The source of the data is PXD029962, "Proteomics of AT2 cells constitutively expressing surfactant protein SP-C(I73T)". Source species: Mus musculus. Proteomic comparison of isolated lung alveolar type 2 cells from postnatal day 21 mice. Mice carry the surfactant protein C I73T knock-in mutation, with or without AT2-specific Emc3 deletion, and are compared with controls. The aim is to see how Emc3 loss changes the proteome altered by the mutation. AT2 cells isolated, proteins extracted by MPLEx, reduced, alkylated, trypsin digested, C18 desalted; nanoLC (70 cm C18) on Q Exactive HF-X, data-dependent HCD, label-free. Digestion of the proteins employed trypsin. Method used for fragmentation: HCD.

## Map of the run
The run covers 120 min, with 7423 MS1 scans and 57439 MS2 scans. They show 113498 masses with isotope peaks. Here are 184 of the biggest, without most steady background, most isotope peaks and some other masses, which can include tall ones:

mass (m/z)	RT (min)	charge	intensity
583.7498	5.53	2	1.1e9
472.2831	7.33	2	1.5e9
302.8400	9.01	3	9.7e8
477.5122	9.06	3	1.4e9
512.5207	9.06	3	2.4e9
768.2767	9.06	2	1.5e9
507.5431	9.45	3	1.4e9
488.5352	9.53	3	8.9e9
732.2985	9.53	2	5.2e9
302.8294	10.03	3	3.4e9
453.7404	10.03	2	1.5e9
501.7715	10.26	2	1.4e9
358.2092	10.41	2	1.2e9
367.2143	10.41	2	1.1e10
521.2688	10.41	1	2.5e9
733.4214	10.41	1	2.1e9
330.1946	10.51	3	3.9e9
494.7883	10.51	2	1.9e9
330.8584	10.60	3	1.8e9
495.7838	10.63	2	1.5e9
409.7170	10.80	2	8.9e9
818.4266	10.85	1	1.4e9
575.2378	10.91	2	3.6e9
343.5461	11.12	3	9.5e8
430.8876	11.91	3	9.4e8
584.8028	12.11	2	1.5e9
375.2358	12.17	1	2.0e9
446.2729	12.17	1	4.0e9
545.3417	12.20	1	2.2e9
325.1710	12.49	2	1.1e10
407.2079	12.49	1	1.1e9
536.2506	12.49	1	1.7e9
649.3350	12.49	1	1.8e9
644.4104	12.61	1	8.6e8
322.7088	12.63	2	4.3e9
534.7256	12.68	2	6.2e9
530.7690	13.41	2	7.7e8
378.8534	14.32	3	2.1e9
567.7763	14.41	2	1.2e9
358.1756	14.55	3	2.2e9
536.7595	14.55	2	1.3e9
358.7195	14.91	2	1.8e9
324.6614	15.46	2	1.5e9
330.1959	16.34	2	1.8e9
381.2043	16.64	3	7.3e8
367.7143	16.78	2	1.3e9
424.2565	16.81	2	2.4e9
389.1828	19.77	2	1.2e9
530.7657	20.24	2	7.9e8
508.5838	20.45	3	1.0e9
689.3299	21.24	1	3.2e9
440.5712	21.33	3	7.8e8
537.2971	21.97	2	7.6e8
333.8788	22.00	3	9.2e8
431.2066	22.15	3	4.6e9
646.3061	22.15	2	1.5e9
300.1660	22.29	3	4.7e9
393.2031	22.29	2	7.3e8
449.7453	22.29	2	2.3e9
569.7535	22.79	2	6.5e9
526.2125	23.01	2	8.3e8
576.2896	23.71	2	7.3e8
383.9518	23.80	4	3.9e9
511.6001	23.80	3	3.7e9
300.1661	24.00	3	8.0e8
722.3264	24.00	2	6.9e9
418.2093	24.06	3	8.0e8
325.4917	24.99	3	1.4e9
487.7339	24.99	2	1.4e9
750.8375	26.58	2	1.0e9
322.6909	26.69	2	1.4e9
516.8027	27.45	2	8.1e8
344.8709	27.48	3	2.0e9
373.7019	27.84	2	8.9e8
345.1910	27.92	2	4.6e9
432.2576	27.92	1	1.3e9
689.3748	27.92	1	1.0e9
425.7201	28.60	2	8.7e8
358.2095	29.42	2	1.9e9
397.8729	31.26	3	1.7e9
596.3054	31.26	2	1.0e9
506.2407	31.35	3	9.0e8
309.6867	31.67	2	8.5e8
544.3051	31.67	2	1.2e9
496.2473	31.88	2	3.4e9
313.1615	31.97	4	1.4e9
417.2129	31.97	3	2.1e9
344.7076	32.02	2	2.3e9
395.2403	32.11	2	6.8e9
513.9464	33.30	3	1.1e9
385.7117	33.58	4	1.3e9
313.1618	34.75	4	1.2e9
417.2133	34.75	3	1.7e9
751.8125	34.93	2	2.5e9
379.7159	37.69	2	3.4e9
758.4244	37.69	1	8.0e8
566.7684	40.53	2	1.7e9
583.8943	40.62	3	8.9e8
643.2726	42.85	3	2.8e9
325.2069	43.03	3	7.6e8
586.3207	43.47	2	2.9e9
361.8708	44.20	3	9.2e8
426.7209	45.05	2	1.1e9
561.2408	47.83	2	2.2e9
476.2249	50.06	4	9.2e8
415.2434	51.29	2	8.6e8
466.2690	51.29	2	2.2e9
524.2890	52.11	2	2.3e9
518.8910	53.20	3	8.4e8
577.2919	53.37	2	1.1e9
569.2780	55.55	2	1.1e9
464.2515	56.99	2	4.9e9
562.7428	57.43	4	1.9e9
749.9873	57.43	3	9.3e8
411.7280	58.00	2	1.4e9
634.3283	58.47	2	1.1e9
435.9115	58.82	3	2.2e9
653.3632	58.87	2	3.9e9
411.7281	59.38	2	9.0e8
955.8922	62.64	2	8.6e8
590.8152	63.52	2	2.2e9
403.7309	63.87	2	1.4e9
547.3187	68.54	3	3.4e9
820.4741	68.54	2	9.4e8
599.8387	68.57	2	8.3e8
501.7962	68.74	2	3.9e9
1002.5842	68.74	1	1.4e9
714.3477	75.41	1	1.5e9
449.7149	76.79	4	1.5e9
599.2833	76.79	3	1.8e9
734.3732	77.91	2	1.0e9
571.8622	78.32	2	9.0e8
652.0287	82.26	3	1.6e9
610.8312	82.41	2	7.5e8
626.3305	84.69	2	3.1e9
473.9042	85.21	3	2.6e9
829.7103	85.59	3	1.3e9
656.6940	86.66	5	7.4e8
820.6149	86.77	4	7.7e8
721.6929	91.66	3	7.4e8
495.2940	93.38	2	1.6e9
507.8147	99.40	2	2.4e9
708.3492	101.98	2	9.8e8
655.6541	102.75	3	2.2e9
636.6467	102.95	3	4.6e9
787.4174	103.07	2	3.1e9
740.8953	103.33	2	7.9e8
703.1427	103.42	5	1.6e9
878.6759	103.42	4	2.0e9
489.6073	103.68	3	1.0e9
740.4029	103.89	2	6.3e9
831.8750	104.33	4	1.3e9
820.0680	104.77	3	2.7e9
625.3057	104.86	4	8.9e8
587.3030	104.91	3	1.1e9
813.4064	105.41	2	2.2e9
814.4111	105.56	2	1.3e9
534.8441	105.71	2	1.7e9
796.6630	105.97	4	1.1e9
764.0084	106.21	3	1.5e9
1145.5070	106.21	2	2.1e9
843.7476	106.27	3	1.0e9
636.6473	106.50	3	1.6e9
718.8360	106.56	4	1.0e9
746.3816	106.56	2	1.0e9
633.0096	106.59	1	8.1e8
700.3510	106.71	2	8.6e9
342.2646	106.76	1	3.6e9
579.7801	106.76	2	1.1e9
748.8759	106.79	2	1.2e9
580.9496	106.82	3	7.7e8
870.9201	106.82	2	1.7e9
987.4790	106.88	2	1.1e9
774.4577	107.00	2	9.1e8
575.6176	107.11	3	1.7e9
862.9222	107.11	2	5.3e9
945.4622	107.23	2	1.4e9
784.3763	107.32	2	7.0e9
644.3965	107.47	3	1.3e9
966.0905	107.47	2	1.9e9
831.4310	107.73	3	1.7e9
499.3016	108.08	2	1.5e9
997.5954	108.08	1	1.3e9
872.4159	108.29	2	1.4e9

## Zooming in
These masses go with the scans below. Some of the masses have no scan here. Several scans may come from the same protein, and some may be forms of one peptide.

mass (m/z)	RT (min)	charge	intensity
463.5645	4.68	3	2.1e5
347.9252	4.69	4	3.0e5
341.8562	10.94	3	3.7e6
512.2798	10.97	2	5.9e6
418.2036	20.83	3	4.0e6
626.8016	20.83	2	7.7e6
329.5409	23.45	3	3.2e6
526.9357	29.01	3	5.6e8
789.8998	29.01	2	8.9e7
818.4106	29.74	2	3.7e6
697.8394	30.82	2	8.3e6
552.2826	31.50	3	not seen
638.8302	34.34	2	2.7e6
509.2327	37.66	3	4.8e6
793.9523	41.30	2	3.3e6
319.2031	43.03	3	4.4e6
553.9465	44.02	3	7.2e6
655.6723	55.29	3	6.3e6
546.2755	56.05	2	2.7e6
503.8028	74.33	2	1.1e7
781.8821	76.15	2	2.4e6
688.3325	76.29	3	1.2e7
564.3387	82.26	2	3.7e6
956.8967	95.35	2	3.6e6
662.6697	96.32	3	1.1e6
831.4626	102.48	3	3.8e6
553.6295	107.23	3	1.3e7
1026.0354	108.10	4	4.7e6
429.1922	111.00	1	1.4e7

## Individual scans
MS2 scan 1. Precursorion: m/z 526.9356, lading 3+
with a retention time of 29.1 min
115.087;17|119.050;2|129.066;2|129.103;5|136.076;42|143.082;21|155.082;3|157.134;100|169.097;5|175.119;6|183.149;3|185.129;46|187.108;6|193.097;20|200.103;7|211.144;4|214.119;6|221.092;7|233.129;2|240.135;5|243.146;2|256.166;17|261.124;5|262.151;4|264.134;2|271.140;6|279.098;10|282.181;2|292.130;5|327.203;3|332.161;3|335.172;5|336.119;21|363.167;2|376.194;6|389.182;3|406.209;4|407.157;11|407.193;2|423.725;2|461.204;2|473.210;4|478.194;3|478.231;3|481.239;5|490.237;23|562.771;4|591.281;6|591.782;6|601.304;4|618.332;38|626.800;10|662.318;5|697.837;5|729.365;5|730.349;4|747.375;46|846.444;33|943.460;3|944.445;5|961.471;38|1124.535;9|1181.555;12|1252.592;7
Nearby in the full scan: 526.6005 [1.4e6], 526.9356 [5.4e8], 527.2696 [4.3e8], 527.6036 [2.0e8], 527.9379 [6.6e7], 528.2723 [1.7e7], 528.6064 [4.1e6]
Peak identities: a(2) (157.134), b(2) (185.129), y(6) (747.375), Imm-Y (136.076), b(10) (961.471), y(7) (846.444), y(4) (490.237), int. GYD (336.119), int. AA (143.082), int. GY-CO (193.097), b(3) (256.166), int. AA-CO (115.087), y(10) (1181.555), int. AGYD (407.157), int. YD (279.098), y(11)++ (626.800), y(9) (1124.535), int. GY (221.092), int. AAG (200.103), y(11) (1252.592), int. AAA (214.119), y(3) (376.194), y(10)++ M+1 (591.782), y(1) (175.119), y(10)++ (591.281), int. AAAG (271.140), int. AGY (292.130), y(12)++ (662.318), y(8)-NH3 (944.445), y(6)-H2O (729.365), y(8)++ (481.239), y(13)++ (697.837), y(4)-NH3 (473.210), y(2) (262.151), y(5)-NH3 (601.304), y(9)++ (562.771), y(6)-NH3 (730.349), b(10)-H2O (943.460), b(4) (327.203), y(7)++ (423.725), int. AG (129.066), int. KN (243.146), int. AAGY (363.167)
Candidate: ALAAAGYDVEKNNSR
ID confidence: very strong
Alternatives: none close

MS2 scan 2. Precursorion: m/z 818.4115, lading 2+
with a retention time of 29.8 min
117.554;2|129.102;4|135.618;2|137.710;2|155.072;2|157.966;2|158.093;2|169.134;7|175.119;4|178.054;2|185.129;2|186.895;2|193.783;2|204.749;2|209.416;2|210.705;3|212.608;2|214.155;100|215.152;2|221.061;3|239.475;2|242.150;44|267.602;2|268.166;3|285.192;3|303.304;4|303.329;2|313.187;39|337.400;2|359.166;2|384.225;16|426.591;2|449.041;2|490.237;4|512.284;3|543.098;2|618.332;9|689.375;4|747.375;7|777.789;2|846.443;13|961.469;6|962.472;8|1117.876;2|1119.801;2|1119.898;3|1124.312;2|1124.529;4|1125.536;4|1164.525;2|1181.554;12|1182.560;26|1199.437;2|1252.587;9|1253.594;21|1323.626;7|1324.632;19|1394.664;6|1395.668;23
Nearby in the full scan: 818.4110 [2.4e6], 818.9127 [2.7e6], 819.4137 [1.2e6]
Relative to scan 1, this peptide measures about 57.02 Da heavier. Shared peaks include that scan's y(1), y(4), y(6), y(7), y(9), y(10) and y(11). Moved by the same mass: scan 1's b(2) to 242.150, b(3) to 313.187, b(4) to 384.225.
Peak identities: a(2) (214.155), b(2) (242.150), b(3) (313.187), b(4) (384.225), y(7) (846.443), y(10) (1181.554), y(11) (1252.587), y(5) (618.332), y(6) (747.375), y(12) (1323.626), y(13) (1394.664), y(8) (961.469), y(1) (175.119), y(4) (490.237), y(9) M+1 (1125.536), y(9) (1124.529), b(6) (512.284), a(3) (285.192), int. LA (185.129), y(10)-NH3 (1164.525), y(3)-NH3 (359.166), y(1)-NH3 (158.093)
Candidate: (cam)-ALAAAGYDVEKNNSR
ID confidence: moderate
Alternatives: none close

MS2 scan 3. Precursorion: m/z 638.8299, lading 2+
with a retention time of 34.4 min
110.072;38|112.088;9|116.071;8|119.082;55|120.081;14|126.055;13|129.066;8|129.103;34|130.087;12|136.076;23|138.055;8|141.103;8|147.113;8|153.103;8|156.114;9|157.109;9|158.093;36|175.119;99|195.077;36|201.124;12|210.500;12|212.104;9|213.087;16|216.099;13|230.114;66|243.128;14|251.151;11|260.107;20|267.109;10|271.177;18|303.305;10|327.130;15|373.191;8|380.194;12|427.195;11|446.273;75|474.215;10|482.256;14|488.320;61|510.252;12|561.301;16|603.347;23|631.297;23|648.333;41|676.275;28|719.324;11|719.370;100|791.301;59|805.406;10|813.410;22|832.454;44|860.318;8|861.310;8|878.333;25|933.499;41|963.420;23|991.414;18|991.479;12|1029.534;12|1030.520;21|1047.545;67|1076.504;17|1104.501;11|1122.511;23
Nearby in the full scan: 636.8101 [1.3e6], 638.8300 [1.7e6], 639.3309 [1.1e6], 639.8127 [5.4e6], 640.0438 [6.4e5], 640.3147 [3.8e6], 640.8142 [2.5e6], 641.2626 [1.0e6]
Peak identities: y(7) (719.370), y(1) (175.119), y(4) (446.273), y(10) (1047.545), b(2) (230.114), y(8) (832.454), y(6) (648.333), y(9) (933.499), y(1)-NH3 (158.093), y(10)-NH3 (1030.520), b(2)-NH3 (213.087), y(5) (561.301), b(3)-NH3 (327.130), int. NT (216.099), int. SL (201.124), y(10)-H2O (1029.534), b(4)-H2O (427.195), b(2)-H2O (212.104), Imm-R-NH3 (112.088), y(1)-H2O (157.109)
Candidate: TQNTLASDSLAR
ID confidence: very strong
Alternatives: none close

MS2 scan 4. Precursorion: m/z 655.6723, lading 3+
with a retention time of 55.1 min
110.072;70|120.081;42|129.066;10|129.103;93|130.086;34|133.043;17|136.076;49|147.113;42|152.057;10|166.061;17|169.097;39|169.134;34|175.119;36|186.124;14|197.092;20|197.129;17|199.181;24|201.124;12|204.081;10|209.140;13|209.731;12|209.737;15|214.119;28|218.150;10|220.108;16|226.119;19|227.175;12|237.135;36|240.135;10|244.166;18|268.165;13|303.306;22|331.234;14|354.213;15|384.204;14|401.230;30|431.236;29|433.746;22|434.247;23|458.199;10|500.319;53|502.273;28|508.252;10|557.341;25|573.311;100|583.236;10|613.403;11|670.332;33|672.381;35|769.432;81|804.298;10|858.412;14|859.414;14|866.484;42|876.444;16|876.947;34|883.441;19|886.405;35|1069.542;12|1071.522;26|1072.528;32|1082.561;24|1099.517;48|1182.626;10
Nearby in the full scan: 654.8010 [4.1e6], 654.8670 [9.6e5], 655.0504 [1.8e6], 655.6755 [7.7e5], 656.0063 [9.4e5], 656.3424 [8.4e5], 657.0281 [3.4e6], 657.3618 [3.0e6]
Peak identities: y(6) (573.311), y(8) (769.432), b(10) (1099.517), y(9) (866.484), Imm-F (120.081), y(1) (175.119), y(7) (672.381), int. PFRPGD (670.332), a(10) M+1 (1072.528), int. PFR (401.230), y(4) (431.236), b(2) (214.119), y(5) (502.273), a(10) (1071.522), y(11) (1082.561), y(9)++ M+1 (434.247), y(9)++ (433.746), b(2)-NH3 (197.092), b(8) (883.441), y(17)++ (876.444), a(2) (186.124), int. PVA (268.165), int. PGDSEP (583.236)
Candidate: VNPFRPGDSEPPVAAGAQR
ID confidence: very strong
Alternatives: none close

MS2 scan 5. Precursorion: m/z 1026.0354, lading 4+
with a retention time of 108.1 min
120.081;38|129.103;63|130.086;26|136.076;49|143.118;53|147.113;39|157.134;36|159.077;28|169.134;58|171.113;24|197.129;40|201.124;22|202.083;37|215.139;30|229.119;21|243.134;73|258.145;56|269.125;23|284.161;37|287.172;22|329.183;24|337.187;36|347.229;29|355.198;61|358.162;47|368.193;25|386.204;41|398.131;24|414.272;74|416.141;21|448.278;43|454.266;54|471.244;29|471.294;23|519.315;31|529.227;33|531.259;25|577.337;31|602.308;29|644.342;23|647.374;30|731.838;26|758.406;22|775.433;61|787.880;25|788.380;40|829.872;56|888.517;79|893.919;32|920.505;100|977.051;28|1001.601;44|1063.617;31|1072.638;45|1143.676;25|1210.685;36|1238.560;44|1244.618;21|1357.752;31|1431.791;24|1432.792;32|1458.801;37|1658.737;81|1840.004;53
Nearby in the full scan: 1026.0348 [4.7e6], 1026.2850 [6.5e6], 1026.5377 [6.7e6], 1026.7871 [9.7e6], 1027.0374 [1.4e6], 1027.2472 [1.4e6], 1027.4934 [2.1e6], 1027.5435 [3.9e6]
Peak identities: y(8) (888.517), y(1)-H2O (129.103), y(7) (775.433), b(3) (258.145), int. DEL (358.162), y(10) (1072.638), y(9) (1001.601), y(4) (448.278), int. VSQA (386.204), b(15)++ M+1 (788.380), y(1) (147.113), y(14) M+1 (1432.792), y(5) (519.315), y(6) (647.374), int. DELI (471.244), y(3) (347.229), b(2) (159.077), y(1)-NH3 (130.086), b(15)++ (787.880), y(11) (1143.676), y(14) (1431.791), b(4) (329.183), y(7)-NH3 (758.406), int. EGND (416.141)
Candidate: TGVAC(cam)SVSQAQKDELILEGNDIELVSNSAALIQQATTVK
ID confidence: strong
Alternatives: none close

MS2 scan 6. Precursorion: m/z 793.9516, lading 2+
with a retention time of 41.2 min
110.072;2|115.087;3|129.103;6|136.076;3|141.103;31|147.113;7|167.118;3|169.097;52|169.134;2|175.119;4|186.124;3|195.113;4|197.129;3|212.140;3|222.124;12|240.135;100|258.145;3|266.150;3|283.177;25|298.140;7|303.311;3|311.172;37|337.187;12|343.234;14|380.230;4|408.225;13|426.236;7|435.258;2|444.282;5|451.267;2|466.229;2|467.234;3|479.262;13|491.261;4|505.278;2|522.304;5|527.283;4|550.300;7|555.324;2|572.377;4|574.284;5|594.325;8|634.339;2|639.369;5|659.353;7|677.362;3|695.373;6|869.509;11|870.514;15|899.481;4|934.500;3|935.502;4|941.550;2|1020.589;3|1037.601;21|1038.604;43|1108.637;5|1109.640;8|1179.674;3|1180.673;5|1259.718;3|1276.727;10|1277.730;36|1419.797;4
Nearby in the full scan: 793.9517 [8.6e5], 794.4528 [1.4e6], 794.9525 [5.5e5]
Peak identities: b(3) (240.135), b(2) (169.097), b(4) (311.172), a(2) (141.103), a(4) (283.177), y(10) (1037.601), y(3) (343.234), b(6) (479.262), b(5) (408.225), b(3)-H2O (222.124), int. PAAP (337.187), y(8) (869.509), y(13) (1276.727), int. PAPAEK (594.325), b(7) (550.300), int. PAE (298.140), y(1) (147.113), int. PAEK (426.236), y(1)-H2O (129.103), y(4) (444.282), y(11) (1108.637), a(7) (522.304), a(5) (380.230), int. PAEKT (527.283), y(5) (572.377), int. PV (197.129), int. PAP (266.150), y(12) (1179.674), a(3) (212.140), int. EK (258.145), int. PAPAE (466.229), int. PV-CO (169.134), int. PAAPAP (505.278), y(8)++ (435.258), a(6) (451.267)
Candidate: APAAPAAPAPAEKTPVK
ID confidence: very strong
Alternatives: none close

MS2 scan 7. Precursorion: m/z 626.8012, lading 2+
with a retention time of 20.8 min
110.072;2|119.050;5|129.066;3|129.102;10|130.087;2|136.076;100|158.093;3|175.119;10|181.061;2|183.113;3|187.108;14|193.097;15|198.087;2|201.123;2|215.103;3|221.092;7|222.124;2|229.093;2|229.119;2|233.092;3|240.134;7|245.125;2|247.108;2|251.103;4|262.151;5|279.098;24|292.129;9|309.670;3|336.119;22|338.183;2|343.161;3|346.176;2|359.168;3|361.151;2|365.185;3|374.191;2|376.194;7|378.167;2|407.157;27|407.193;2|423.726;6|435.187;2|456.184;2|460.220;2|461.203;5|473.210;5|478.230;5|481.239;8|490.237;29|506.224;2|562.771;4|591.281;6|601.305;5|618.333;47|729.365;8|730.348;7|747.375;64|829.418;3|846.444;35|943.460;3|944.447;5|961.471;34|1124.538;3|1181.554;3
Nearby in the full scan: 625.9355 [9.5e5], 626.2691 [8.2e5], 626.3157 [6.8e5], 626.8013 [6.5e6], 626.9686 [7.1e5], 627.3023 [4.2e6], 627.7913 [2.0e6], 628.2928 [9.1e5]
Compared with scan 1, this peptide measures about 326.20 Da lighter. The peaks in common include scan 1's y(6), y(7), y(7)++, y(8)++, y(9), y(9)++, y(10) and y(10)++.
Peak identities: Imm-Y (136.076), y(6) (747.375), y(5) (618.333), y(7) (846.444), y(8) (961.471), y(4) (490.237), b(4) (407.157), int. YD (279.098), int. GYD (336.119), int. GY-CO (193.097), int. DV-CO (187.108), y(1) (175.119), b(3) (292.129), y(6)-H2O (729.365), y(8)++ (481.239), y(3) (376.194), int. GY (221.092), y(6)-NH3 (730.348), y(7)++ (423.726), y(10)++ (591.281), y(2) (262.151), y(5)-NH3 (601.305), y(4)-NH3 (473.210), y(8)-NH3 (944.447), a(5) (478.230), y(9)++ (562.771), int. YD-CO (251.103), y(8)-H2O (943.460), int. DV (215.103), b(2) (129.066), y(6)-H2O++ (365.185), y(3)-NH3 (359.168), y(9) (1124.538), y(5)++ (309.670), y(10) (1181.554), y(1)-NH3 (158.093), y(7)-NH3 (829.418), int. VE-CO (201.123), int. VE (229.119), int. GYDV (435.187), int. NN (229.093), y(6)++ (374.191), y(2)-NH3 (245.125), int. YDV (378.167), b(5) (506.224)
Candidate: AGYDVEKNNSR
ID confidence: very strong
Alternatives: none close

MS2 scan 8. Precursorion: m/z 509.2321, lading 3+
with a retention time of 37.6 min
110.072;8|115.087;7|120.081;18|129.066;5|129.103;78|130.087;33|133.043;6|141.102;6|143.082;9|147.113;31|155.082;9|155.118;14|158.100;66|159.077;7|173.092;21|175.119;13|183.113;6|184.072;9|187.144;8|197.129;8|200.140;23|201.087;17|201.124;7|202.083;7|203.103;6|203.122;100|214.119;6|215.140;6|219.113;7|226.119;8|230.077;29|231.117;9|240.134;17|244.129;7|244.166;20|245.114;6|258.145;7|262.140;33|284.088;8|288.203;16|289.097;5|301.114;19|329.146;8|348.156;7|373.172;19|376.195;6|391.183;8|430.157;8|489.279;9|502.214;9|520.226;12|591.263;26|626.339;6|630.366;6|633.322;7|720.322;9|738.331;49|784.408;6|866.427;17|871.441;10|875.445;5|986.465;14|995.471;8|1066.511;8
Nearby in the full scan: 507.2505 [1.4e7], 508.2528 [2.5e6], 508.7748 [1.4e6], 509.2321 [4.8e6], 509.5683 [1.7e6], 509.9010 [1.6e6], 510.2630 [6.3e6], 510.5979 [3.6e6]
Peak identities: a(2) (203.122), y(1)-H2O (129.103), y(6) (738.331), y(1)-NH3 (130.087), y(2) (262.140), y(1) (147.113), int. ND (230.077), y(5) (591.263), int. AE-CO (173.092), y(3)-H2O (373.172), int. NDA (301.114), Imm-F (120.081), int. AE (201.087), int. EK-H2O (240.134), y(7) (866.427), y(4) (520.226), b(2) (231.117), y(6)-H2O (720.322), y(4)-H2O (502.214), y(3) (391.183), y(8) (995.471), int. NDAE (430.157), int. VND (329.146), y(9) (1066.511), int. ND-CO (202.083), int. FAE (348.156), int. FA (219.113), y(2)-H2O (244.129), int. EK (258.145), int. VN (214.119), y(2)-NH3 (245.114)
Candidate: MVNDAEKFAEEDK
ID confidence: strong
Alternatives: none close

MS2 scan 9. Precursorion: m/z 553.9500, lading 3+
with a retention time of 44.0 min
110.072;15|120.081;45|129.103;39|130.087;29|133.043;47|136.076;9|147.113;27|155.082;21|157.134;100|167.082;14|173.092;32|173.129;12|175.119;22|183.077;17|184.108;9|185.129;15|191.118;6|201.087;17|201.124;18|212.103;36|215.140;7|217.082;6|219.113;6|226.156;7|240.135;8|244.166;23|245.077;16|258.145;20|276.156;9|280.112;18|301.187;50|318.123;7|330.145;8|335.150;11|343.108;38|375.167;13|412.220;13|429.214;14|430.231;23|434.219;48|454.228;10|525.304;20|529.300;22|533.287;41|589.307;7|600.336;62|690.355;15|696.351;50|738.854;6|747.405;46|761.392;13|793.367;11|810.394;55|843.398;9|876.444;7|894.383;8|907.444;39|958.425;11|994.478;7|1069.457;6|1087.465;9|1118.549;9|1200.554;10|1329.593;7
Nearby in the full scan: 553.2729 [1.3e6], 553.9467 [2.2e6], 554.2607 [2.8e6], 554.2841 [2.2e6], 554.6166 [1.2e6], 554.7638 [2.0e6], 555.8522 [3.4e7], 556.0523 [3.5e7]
Peak identities: a(2) (157.134), y(1)-H2O (129.103), y(1)-NH3 (130.087), y(1) (147.113), y(2)-H2O (258.145), b(2) (185.129), y(9) (1118.549), y(2) (276.156), y(7) (876.444)
Candidate: AIEDLNQSRDELEK
ID confidence: strong
Alternatives: none close
Further peaks fit a co-eluting peptide: EAC(cam)FAVEGPK [z=2] - b(2) (201.087), y(2) (244.166), y(3) (301.187), y(4) (430.231), y(5) (529.300), y(6) (600.336), y(7) (747.405)

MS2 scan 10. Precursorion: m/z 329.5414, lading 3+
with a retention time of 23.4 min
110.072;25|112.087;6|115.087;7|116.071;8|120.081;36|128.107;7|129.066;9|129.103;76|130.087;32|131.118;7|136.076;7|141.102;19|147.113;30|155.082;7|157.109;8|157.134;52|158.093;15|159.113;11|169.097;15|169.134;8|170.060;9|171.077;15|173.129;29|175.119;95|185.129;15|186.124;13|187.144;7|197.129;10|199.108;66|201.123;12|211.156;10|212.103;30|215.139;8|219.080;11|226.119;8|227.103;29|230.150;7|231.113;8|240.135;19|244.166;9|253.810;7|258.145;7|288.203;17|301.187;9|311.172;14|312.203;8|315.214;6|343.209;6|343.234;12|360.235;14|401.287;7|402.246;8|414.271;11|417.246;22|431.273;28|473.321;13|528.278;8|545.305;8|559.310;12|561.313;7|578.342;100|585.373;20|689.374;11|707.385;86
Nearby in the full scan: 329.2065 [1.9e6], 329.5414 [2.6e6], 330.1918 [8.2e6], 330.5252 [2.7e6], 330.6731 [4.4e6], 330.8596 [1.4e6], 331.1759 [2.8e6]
Peak identities: y(1)-H2O (129.103), y(1)-NH3 (130.087), y(1) (147.113), a(2) (173.129), y(5) (585.373), b(2) (201.123)
Candidate: ISSLPNVKK picked at isotope +1
ID confidence: weak
Alternatives: LTKVQELR [very weak]
More than one peptide fits the precursor and some of the fragments.

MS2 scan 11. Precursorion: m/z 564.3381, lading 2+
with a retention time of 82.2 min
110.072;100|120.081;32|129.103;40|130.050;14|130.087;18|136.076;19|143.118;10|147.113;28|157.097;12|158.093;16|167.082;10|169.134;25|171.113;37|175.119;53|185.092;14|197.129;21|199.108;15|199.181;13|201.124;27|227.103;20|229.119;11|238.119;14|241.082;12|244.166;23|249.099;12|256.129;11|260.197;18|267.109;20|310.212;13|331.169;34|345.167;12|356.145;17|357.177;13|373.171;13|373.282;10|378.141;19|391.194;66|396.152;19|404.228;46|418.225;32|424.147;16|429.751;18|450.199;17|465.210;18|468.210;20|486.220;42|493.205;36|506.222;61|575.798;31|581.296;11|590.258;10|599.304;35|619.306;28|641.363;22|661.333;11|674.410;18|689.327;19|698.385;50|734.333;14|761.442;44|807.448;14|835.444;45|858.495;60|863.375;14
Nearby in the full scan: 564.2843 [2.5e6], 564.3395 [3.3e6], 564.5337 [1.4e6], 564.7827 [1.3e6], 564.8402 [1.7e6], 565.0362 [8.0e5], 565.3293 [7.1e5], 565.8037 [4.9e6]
Peak identities: y(8) (858.495), y(7) (761.442), y(1)-H2O (129.103), b(2) (171.113), y(1) (147.113), y(1)-NH3 (130.087), y(8)++ (429.751), y(2) (260.197), y(6) (674.410), y(3) (373.282), a(2) (143.118)
Candidate: IGVPSATEIIK
ID confidence: very strong
Alternatives: none close

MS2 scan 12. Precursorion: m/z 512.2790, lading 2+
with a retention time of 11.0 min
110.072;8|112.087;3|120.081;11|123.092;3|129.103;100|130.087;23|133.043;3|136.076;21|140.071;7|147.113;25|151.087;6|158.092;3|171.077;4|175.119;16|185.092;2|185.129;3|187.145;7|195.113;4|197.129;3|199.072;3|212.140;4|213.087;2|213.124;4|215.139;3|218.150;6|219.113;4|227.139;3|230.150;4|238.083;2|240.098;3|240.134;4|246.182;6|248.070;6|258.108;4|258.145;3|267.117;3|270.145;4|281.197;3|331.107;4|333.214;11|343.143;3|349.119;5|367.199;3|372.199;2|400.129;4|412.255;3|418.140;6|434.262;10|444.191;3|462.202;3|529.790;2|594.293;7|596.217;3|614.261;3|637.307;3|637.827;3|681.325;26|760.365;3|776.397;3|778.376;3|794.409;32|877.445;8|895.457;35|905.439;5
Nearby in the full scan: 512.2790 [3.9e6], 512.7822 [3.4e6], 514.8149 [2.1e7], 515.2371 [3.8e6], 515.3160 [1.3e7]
Peak identities: y(1)-H2O (129.103), y(8) (895.457), y(7) (794.409), y(6) (681.325), y(1) (147.113), y(1)-NH3 (130.087), y(3) (333.214), y(4) (434.262), b(8) (877.445), int. TL-CO (187.145), y(5) (594.293), y(2) (246.182), int. SC(cam) (248.070), int. SC(cam)T (349.119), b(2) (230.150), int. SC(cam)T-H2O (331.107), b(2)-NH3 (213.124), b(2)-H2O (212.140), Imm-C(cam) (133.043), int. TL (215.139), b(7) (778.376), b(7)-H2O (760.365), y(7)-H2O (776.397), int. TLSC(cam) (462.202), int. TL-H2O (197.129), b(4)-H2O (412.255)
Candidate: KTLSC(cam)TSVK
ID confidence: very strong
Alternatives: none close

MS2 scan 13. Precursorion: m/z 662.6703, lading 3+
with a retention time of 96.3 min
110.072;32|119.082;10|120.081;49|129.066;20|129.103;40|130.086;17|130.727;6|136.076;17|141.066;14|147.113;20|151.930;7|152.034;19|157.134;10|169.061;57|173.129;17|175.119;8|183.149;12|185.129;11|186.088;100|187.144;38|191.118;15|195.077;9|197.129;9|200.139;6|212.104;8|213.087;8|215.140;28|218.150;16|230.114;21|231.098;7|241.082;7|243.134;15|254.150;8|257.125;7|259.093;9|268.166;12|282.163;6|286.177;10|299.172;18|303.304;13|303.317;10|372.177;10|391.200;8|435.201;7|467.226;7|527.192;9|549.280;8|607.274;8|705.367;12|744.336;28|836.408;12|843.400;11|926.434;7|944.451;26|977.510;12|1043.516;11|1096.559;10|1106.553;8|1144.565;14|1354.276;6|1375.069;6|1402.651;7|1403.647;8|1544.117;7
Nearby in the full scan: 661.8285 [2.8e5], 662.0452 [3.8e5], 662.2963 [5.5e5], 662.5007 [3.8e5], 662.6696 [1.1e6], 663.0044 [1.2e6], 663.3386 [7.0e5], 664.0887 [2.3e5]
Peak identities: b(2) (186.088), b(2)-NH3 (169.061), y(1)-H2O (129.103), Imm-H (110.072), y(6) (744.336), y(8) (944.451), y(1) (147.113), b(3) (299.172), y(1)-NH3 (130.086), y(2) (218.150), y(10) (1144.565), int. LAT-H2O (268.166), y(7) (843.400), y(9) (1043.516), int. LEE (372.177), int. LAT (286.177), int. HEME (527.192), y(5) (607.274), y(12) M+1 (1403.647), y(12) (1402.651), int. TVHE (467.226), y(2)-H2O (200.139)
Candidate: GQLATLEETVTVHEMEAK
ID confidence: very strong
Alternatives: none close

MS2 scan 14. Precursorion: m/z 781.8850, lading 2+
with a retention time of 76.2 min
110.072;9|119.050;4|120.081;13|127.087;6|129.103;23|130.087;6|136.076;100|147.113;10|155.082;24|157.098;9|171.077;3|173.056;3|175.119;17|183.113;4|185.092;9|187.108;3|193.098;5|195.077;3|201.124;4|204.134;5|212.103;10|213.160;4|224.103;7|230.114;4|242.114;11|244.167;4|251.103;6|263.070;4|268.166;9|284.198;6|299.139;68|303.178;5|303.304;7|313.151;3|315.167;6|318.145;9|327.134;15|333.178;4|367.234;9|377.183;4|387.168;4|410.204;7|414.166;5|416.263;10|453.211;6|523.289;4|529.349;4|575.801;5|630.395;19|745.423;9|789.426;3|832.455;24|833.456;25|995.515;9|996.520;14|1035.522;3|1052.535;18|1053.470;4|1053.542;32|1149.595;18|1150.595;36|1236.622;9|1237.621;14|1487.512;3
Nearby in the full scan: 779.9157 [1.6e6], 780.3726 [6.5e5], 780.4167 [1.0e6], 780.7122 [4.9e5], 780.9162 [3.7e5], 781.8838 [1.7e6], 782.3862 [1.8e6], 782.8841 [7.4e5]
Peak identities: Imm-Y (136.076), a(2) (299.139), y(7) M+1 (833.456), y(7) (832.455), int. PG (155.082), y(5) (630.395), y(10) (1149.595), y(9) (1052.535), y(1) (175.119), b(2) (327.134), int. SPG (242.114), y(3) (416.263), int. PGY (318.145), y(6) (745.423), int. SP-CO (157.098), y(8) (995.515), int. SP (185.092), y(11) (1236.622), int. SPG-H2O (224.103), int. YS (251.103), int. PG-CO (127.087), y(2) (303.178), b(3) (414.166), y(4) (529.349), y(9)-NH3 (1035.522)
Candidate: YYSPGYSDTLLQR
ID confidence: strong
Alternatives: none close

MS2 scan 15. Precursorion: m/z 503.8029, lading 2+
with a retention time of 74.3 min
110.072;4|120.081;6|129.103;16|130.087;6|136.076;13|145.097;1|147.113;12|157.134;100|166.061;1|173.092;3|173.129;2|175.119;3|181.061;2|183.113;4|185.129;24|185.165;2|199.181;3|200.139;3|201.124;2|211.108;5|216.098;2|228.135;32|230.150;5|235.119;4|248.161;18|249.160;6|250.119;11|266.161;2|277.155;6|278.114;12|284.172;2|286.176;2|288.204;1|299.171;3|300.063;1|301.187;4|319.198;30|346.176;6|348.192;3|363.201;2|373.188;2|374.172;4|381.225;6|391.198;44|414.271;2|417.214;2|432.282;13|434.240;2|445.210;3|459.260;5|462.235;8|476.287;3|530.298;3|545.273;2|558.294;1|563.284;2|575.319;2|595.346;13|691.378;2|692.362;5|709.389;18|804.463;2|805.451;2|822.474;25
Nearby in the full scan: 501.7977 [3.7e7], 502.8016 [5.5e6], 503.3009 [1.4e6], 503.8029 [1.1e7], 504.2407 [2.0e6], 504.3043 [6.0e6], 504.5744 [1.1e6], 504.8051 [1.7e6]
Peak identities: a(2) (157.134), int. LNY (391.198), int. LN (228.135), y(3) (319.198), y(7) (822.474), b(2) (185.129), y(6) (709.389), y(2) (248.161), y(1)-H2O (129.103), y(4) (432.282), y(5) (595.346), Imm-Y (136.076), int. NY (278.114), y(1) (147.113), int. NY-CO (250.119), int. NYIA (462.235), y(1)-NH3 (130.087), int. YI (277.155), int. YI-CO (249.160), y(6)-NH3 (692.362), y(2)-H2O (230.150), y(3)-H2O (301.187), int. YIA (348.192), int. AT (173.092), int. LN-CO (200.139), b(5) (575.319), y(7)-H2O (804.463), y(4)-H2O (414.271), int. IAT (286.176), y(7)-NH3 (805.451), y(6)-H2O (691.378), b(5)-NH3 (558.294), int. AT-CO (145.097)
Candidate: AILNYIATK
ID confidence: very strong
Alternatives: none close

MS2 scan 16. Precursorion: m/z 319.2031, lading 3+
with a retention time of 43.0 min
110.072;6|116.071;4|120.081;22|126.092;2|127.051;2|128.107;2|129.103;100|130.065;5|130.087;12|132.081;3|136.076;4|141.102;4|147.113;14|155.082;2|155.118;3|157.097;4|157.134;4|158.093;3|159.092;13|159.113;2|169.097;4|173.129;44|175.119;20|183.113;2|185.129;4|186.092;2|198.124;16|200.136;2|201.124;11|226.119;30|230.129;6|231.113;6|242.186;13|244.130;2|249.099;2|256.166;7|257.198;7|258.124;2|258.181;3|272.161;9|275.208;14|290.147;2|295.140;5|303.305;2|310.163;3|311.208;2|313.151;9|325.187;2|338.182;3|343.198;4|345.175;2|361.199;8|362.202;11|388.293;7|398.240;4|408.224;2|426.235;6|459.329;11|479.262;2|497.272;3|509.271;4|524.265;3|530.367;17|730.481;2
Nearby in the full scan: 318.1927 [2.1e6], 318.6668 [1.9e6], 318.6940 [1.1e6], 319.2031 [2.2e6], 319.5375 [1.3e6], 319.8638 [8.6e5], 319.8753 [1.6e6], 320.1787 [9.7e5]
Peak identities: y(1)-H2O (129.103), b(3) (226.119), y(5) (530.367), a(3) (198.124), y(2) (275.208), y(1) (147.113), y(1)-NH3 (130.087), y(4) (459.329), b(4) (313.151), int. SLA (272.161), y(3) (388.293), y(2)-H2O (257.198), int. LAA (256.166), b(5) (426.235), b(4)-H2O (295.140), int. SLAA (343.198), a(5) (398.240), y(2)-NH3 (258.181), b(6) (497.272), b(5)-H2O (408.224), b(2) (127.051), int. GVS (244.130), b(6)-H2O (479.262), y(7) (730.481)
Candidate: S(-h2o)GVSLAALKK
ID confidence: moderate
Alternatives: SGVS(-h2o)LAALKK [very weak]
Too few site-determining ions to place the modification firmly.

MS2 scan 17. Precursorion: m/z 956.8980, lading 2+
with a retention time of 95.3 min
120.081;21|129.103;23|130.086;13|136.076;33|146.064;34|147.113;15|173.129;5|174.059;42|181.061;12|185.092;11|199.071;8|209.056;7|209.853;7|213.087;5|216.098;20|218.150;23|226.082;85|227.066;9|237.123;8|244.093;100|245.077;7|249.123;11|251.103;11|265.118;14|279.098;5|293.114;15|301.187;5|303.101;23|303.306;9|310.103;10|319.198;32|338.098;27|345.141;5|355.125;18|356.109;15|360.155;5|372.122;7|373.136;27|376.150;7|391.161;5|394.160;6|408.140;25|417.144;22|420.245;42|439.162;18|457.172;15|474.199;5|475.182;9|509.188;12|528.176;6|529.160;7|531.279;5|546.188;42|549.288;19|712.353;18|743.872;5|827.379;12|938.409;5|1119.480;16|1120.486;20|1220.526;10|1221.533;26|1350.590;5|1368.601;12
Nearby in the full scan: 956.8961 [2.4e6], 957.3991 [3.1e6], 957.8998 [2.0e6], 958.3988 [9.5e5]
Peak identities: int. EN (244.093), int. EN-H2O (226.082), b(4) (546.188), b(1) (174.059), y(4) (420.245), a(1) (146.064), Imm-Y (136.076), y(3) (319.198), int. ENE (373.136), int. YED (408.140), y(2) (218.150), y(1)-H2O (129.103), b(2) (303.101), b(3) (417.144), Imm-F (120.081), int. EN-CO (216.098), y(9) M+1 (1120.486), y(5) (549.288), int. ENE-H2O (355.125), y(6) (712.353), y(9) (1119.480), y(1) (147.113), int. YE (293.114), int. TY (265.118), y(1)-NH3 (130.086), int. TYED (509.188), y(7) (827.379), int. DY-CO (251.103), int. FT (249.123), y(10) (1220.526), int. ED-H2O (227.066), int. TY-CO (237.123), int. ED (245.077), b(4)-NH3 (529.160), int. TYE-H2O (376.150), b(4)-H2O (528.176), int. TYE (394.160), int. DY (279.098), y(3)-H2O (301.187), int. NEF (391.161), y(8)-H2O (938.409), y(5)-H2O (531.279)
Candidate: (ac)-MENEFTYEDYETTAK
ID confidence: very strong
Alternatives: none close

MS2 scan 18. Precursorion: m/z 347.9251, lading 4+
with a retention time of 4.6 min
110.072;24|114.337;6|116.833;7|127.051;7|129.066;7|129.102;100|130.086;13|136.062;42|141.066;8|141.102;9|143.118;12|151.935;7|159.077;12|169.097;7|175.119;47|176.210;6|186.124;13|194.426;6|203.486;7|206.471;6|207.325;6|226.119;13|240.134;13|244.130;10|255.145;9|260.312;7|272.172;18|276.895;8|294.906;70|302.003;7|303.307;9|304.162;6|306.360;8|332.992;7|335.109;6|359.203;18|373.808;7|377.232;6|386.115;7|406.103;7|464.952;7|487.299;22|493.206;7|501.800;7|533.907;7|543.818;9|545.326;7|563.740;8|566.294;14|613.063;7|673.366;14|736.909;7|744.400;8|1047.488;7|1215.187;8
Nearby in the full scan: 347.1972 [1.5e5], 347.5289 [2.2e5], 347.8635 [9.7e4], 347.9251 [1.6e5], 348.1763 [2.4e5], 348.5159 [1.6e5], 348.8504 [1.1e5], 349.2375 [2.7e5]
Peak identities: y(1) (175.119), y(4) (487.299), y(3) (359.203), y(2) (272.172), y(6) (673.366), b(2) (186.124), y(2)-NH3 (255.145), y(7) (744.400), b(2)-NH3 (169.097)
Candidate: GKEASGDAGEKSPR
ID confidence: very strong
Alternatives: none close

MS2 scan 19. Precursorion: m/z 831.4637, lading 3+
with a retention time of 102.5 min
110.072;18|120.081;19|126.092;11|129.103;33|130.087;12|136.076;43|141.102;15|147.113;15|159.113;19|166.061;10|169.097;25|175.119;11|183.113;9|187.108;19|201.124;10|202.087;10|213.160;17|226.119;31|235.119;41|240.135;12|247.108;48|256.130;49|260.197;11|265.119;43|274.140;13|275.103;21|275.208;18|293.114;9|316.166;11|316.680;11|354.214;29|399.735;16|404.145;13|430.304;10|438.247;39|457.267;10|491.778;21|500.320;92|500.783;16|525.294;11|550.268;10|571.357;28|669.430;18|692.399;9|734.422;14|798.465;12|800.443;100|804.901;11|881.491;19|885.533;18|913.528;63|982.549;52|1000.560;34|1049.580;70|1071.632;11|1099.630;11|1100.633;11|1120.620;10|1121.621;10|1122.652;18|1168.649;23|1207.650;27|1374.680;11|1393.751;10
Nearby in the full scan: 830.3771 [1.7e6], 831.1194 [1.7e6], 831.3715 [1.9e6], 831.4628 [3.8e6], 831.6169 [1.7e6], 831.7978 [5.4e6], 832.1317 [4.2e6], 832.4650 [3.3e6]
Peak identities: b(8) (800.443), y(4) (500.320), y(9) (1049.580), b(9) (913.528), b(10)-H2O (982.549), int. SAP (256.130), Imm-Y (136.076), b(4) (438.247), b(10) (1000.560), y(1)-H2O (129.103), int. PQ (226.119), int. PQK (354.214), y(5) (571.357), y(11) (1207.650), int. AP (169.097), b(12)-H2O (1168.649), b(10)-H2O++ (491.778), int. SV-CO (159.113), int. SV (187.108), Imm-F (120.081), y(7) (881.491), y(2) (275.208), a(9) (885.533), b(10)++ (500.783), y(1) (147.113), int. AP-CO (141.102), y(6) (734.422), int. SVS (274.140), y(1)-NH3 (130.087), int. APA (240.135), y(9)++ (525.294), b(6)++ (316.680), a(11) (1071.632), b(11) M+1 (1100.633), b(11) (1099.630), int. PAF (316.166), int. PAFYA (550.268), b(9)++ (457.267), y(13) (1393.751), y(10) M+1 (1121.621), y(10) (1120.620), int. IS (201.124), int. IS-H2O (183.113)
Candidate: (ac)-AAPRPPPAISVSVSAPAFYAPQKK
ID confidence: very strong
Alternatives: none close

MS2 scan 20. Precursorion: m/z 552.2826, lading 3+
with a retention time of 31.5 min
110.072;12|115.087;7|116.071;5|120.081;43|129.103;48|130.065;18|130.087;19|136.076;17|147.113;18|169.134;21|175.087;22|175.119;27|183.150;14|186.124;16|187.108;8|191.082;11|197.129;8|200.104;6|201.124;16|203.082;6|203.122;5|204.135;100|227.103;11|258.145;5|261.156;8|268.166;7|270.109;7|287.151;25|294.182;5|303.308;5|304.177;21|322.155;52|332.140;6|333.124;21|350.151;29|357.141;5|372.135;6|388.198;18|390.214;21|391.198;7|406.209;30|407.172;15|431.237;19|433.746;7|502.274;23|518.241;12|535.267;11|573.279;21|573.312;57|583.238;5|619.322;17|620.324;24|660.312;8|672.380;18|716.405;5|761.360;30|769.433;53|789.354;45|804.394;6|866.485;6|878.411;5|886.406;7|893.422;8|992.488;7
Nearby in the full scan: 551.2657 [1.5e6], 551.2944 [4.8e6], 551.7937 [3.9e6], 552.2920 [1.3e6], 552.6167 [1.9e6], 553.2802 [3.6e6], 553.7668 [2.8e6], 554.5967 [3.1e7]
Against scan 4, this peptide measures about 310.17 Da lighter. The peaks in common include scan 4's y(1), y(4), y(5), y(6), y(7), y(8), y(9) and y(9)++. Moved by the same mass: that scan's b(8) to 573.279 (b(5) here), b(10) to 789.354 (b(7) here).
Peak identities: y(6) (573.312), y(8) (769.433), b(7) (789.354), Imm-F (120.081), a(7) (761.360), y(1) (175.119), b(2)-NH3 (287.151), y(5) (502.274), b(2) (304.177), b(5) (573.279), y(4) (431.237), y(7) (672.380), b(6) (660.312), b(8) (886.406), y(9)++ (433.746), int. PGD (270.109), int. PVA (268.166), int. AAG (200.104), y(9) (866.485), int. PGDSEP (583.238), int. PGDS (357.141), int. PPV (294.182)
Candidate: FRPGDSEPPVAAGAQR
ID confidence: very strong
Alternatives: none close

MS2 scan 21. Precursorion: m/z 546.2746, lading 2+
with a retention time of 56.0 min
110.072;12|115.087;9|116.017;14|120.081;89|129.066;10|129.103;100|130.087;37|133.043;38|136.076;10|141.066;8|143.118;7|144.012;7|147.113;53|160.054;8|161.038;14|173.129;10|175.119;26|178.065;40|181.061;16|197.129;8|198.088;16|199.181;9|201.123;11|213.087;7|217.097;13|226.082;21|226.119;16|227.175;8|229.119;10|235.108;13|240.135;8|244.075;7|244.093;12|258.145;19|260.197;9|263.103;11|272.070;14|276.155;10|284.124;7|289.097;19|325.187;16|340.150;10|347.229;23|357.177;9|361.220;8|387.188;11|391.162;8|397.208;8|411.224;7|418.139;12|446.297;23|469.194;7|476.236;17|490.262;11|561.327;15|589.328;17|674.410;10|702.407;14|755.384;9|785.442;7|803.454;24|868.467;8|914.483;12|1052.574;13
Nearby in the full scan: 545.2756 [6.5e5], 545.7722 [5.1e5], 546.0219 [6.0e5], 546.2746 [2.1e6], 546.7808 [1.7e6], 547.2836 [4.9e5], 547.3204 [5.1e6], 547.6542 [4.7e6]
Peak identities: y(1)-H2O (129.103), y(1) (147.113), a(1) (133.043), y(1)-NH3 (130.087), y(7) (803.454), y(4) (446.297), y(3) (347.229), b(2) (289.097), y(5) (561.327), b(2)-NH3 (272.070), b(3) (418.139), y(8)-NH3 (914.483), y(6) (674.410), y(2) (260.197), y(7)-H2O (785.442)
Candidate: C(cam)QELDVSLK
ID confidence: very strong
Alternatives: none close

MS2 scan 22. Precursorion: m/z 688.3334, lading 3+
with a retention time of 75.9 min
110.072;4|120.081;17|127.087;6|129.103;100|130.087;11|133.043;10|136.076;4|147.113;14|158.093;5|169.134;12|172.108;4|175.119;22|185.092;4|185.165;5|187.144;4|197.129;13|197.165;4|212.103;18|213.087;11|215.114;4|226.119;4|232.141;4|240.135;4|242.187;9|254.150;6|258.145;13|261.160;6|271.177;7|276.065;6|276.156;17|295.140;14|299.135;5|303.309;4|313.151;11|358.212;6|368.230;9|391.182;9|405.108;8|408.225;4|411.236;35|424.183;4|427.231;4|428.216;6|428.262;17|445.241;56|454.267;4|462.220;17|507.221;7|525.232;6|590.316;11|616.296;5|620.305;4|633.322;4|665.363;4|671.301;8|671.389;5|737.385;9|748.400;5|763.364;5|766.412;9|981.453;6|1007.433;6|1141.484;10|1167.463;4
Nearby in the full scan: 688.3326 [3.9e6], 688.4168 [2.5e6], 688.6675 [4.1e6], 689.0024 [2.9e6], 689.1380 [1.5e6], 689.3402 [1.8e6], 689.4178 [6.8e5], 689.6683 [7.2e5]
Peak identities: none made
Candidate: not identified

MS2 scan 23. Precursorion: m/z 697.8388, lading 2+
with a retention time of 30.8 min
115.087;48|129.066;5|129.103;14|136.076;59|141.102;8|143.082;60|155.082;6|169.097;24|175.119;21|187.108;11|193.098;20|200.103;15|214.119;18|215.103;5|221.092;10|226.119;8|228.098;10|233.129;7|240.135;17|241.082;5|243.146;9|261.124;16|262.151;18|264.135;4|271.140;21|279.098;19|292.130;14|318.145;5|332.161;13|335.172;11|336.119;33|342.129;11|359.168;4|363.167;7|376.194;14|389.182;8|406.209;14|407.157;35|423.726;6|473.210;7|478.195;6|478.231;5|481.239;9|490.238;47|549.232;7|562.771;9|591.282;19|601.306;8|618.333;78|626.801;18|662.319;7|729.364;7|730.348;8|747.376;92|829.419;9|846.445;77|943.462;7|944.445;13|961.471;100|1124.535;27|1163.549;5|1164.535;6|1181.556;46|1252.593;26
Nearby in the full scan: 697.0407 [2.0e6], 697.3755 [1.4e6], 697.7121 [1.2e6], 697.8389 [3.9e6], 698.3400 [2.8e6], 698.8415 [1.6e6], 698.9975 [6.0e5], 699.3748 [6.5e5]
Compared with scan 7, the neutral mass is about 142.08 Da heavier. Recurring here: that scan's y(7), y(7)++, y(8), y(8)++, y(9), y(9)++, y(10) and y(10)++. Shifted by that mass: scan 7's b(2) to 271.140 (b(4) here), b(4) to 549.232 (b(6) here).
Peak identities: y(8) (961.471), y(6) (747.376), y(5) (618.333), y(7) (846.445), b(2) (143.082), Imm-Y (136.076), a(2) (115.087), y(4) (490.238), y(10) (1181.556), int. AGYD (407.157), int. GYD (336.119), y(9) (1124.535), y(11) (1252.593), b(4) (271.140), y(1) (175.119), int. GY-CO (193.098), y(10)++ (591.282), int. YD (279.098), b(3) (214.119), y(11)++ (626.801), y(2) (262.151), int. AAG (200.103), int. AGY (292.130), y(3) (376.194), y(8)-NH3 (944.445), int. DV-CO (187.108), int. GY (221.092), a(4) (243.146), y(8)++ (481.239), y(7)-NH3 (829.419), y(9)++ (562.771), y(5)-NH3 (601.306), y(6)-NH3 (730.348), b(6) (549.232), y(4)-NH3 (473.210), y(6)-H2O (729.364), y(8)-H2O (943.462), int. AAGY (363.167), y(12)++ (662.319), y(7)++ (423.726), y(10)-NH3 (1164.535), int. DV (215.103), y(10)-H2O (1163.549), int. AG (129.066), y(3)-NH3 (359.168)
Candidate: AAAGYDVEKNNSR
ID confidence: very strong
Alternatives: none close

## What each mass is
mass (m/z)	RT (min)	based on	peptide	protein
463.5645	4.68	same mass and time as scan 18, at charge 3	GKEASGDAGEKSPR	Ddx21
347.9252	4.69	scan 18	GKEASGDAGEKSPR	Ddx21
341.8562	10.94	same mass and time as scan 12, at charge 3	KTLSC(cam)TSVK	Retnla
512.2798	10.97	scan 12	KTLSC(cam)TSVK	Retnla
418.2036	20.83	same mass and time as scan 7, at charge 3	AGYDVEKNNSR	H1-4 (or a close relative)
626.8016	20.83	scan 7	AGYDVEKNNSR	H1-4 (or a close relative)
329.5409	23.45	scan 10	ISSLPNVKK picked at isotope +1 (only a guess)	Gsta1 (or a close relative), if the peptide is right
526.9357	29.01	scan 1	ALAAAGYDVEKNNSR	H1-4 (or a close relative)
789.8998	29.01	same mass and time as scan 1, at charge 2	ALAAAGYDVEKNNSR	H1-4 (or a close relative)
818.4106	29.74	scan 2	(cam)-ALAAAGYDVEKNNSR (uncertain)	H1-4 (or a close relative), if the peptide is right
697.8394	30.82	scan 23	AAAGYDVEKNNSR	H1-4 (or a close relative)
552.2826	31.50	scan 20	FRPGDSEPPVAAGAQR	Zyx
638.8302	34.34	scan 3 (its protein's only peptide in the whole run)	TQNTLASDSLAR	Uncharacterized protein FLJ45252 homolog (Q6PIU9) (rests on one peptide)
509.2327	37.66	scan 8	MVNDAEKFAEEDK	Hspa5
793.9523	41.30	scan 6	APAAPAAPAPAEKTPVK	H1-4
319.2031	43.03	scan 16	S(-h2o)GVSLAALKK (site uncertain)	H1-4 (or a close relative)
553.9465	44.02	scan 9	AIEDLNQSRDELEK	Ccdc170
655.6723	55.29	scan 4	VNPFRPGDSEPPVAAGAQR	Zyx
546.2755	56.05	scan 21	C(cam)QELDVSLK	Ccdc170
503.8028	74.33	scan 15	AILNYIATK	Gsta1 (or a close relative)
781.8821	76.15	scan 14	YYSPGYSDTLLQR	Spag6
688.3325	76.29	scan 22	unlabelled	-
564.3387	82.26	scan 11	IGVPSATEIIK	Ddx21
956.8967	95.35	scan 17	(ac)-MENEFTYEDYETTAK	Pnp
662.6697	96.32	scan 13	GQLATLEETVTVHEMEAK	Ccdc170
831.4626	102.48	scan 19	(ac)-AAPRPPPAISVSVSAPAFYAPQKK	Zyx
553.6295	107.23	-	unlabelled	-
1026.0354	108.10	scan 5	TGVAC(cam)SVSQAQKDELILEGNDIELVSNSAALIQQATTVK	Rpl9
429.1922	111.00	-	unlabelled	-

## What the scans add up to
- Scans 1, 6, 7, 16 and 23: 5 peptides of Histone H1.4 (H1-4, P43274). These scans cover residues 5-21 and 55-79 of its 219 residues. 4 of the peptides could also come from a close relative. Scan 2 may belong here too.
- Scans 4, 19 and 20: 3 peptides of Zyxin (Zyx, Q62523). These scans cover residues 2-25 and 36-54 of its 564 residues.
- Scans 9, 13 and 21: 3 peptides of Coiled-coil domain containing 170 (Ccdc170, D3YXL0). These scans cover residues 212-229, 305-313 and 582-595 of its 722 residues.
- Scans 11 and 18: 2 peptides of Nucleolar RNA helicase 2 (Ddx21, Q9JIK5). These scans cover residues 207-220 and 635-645 of its 851 residues.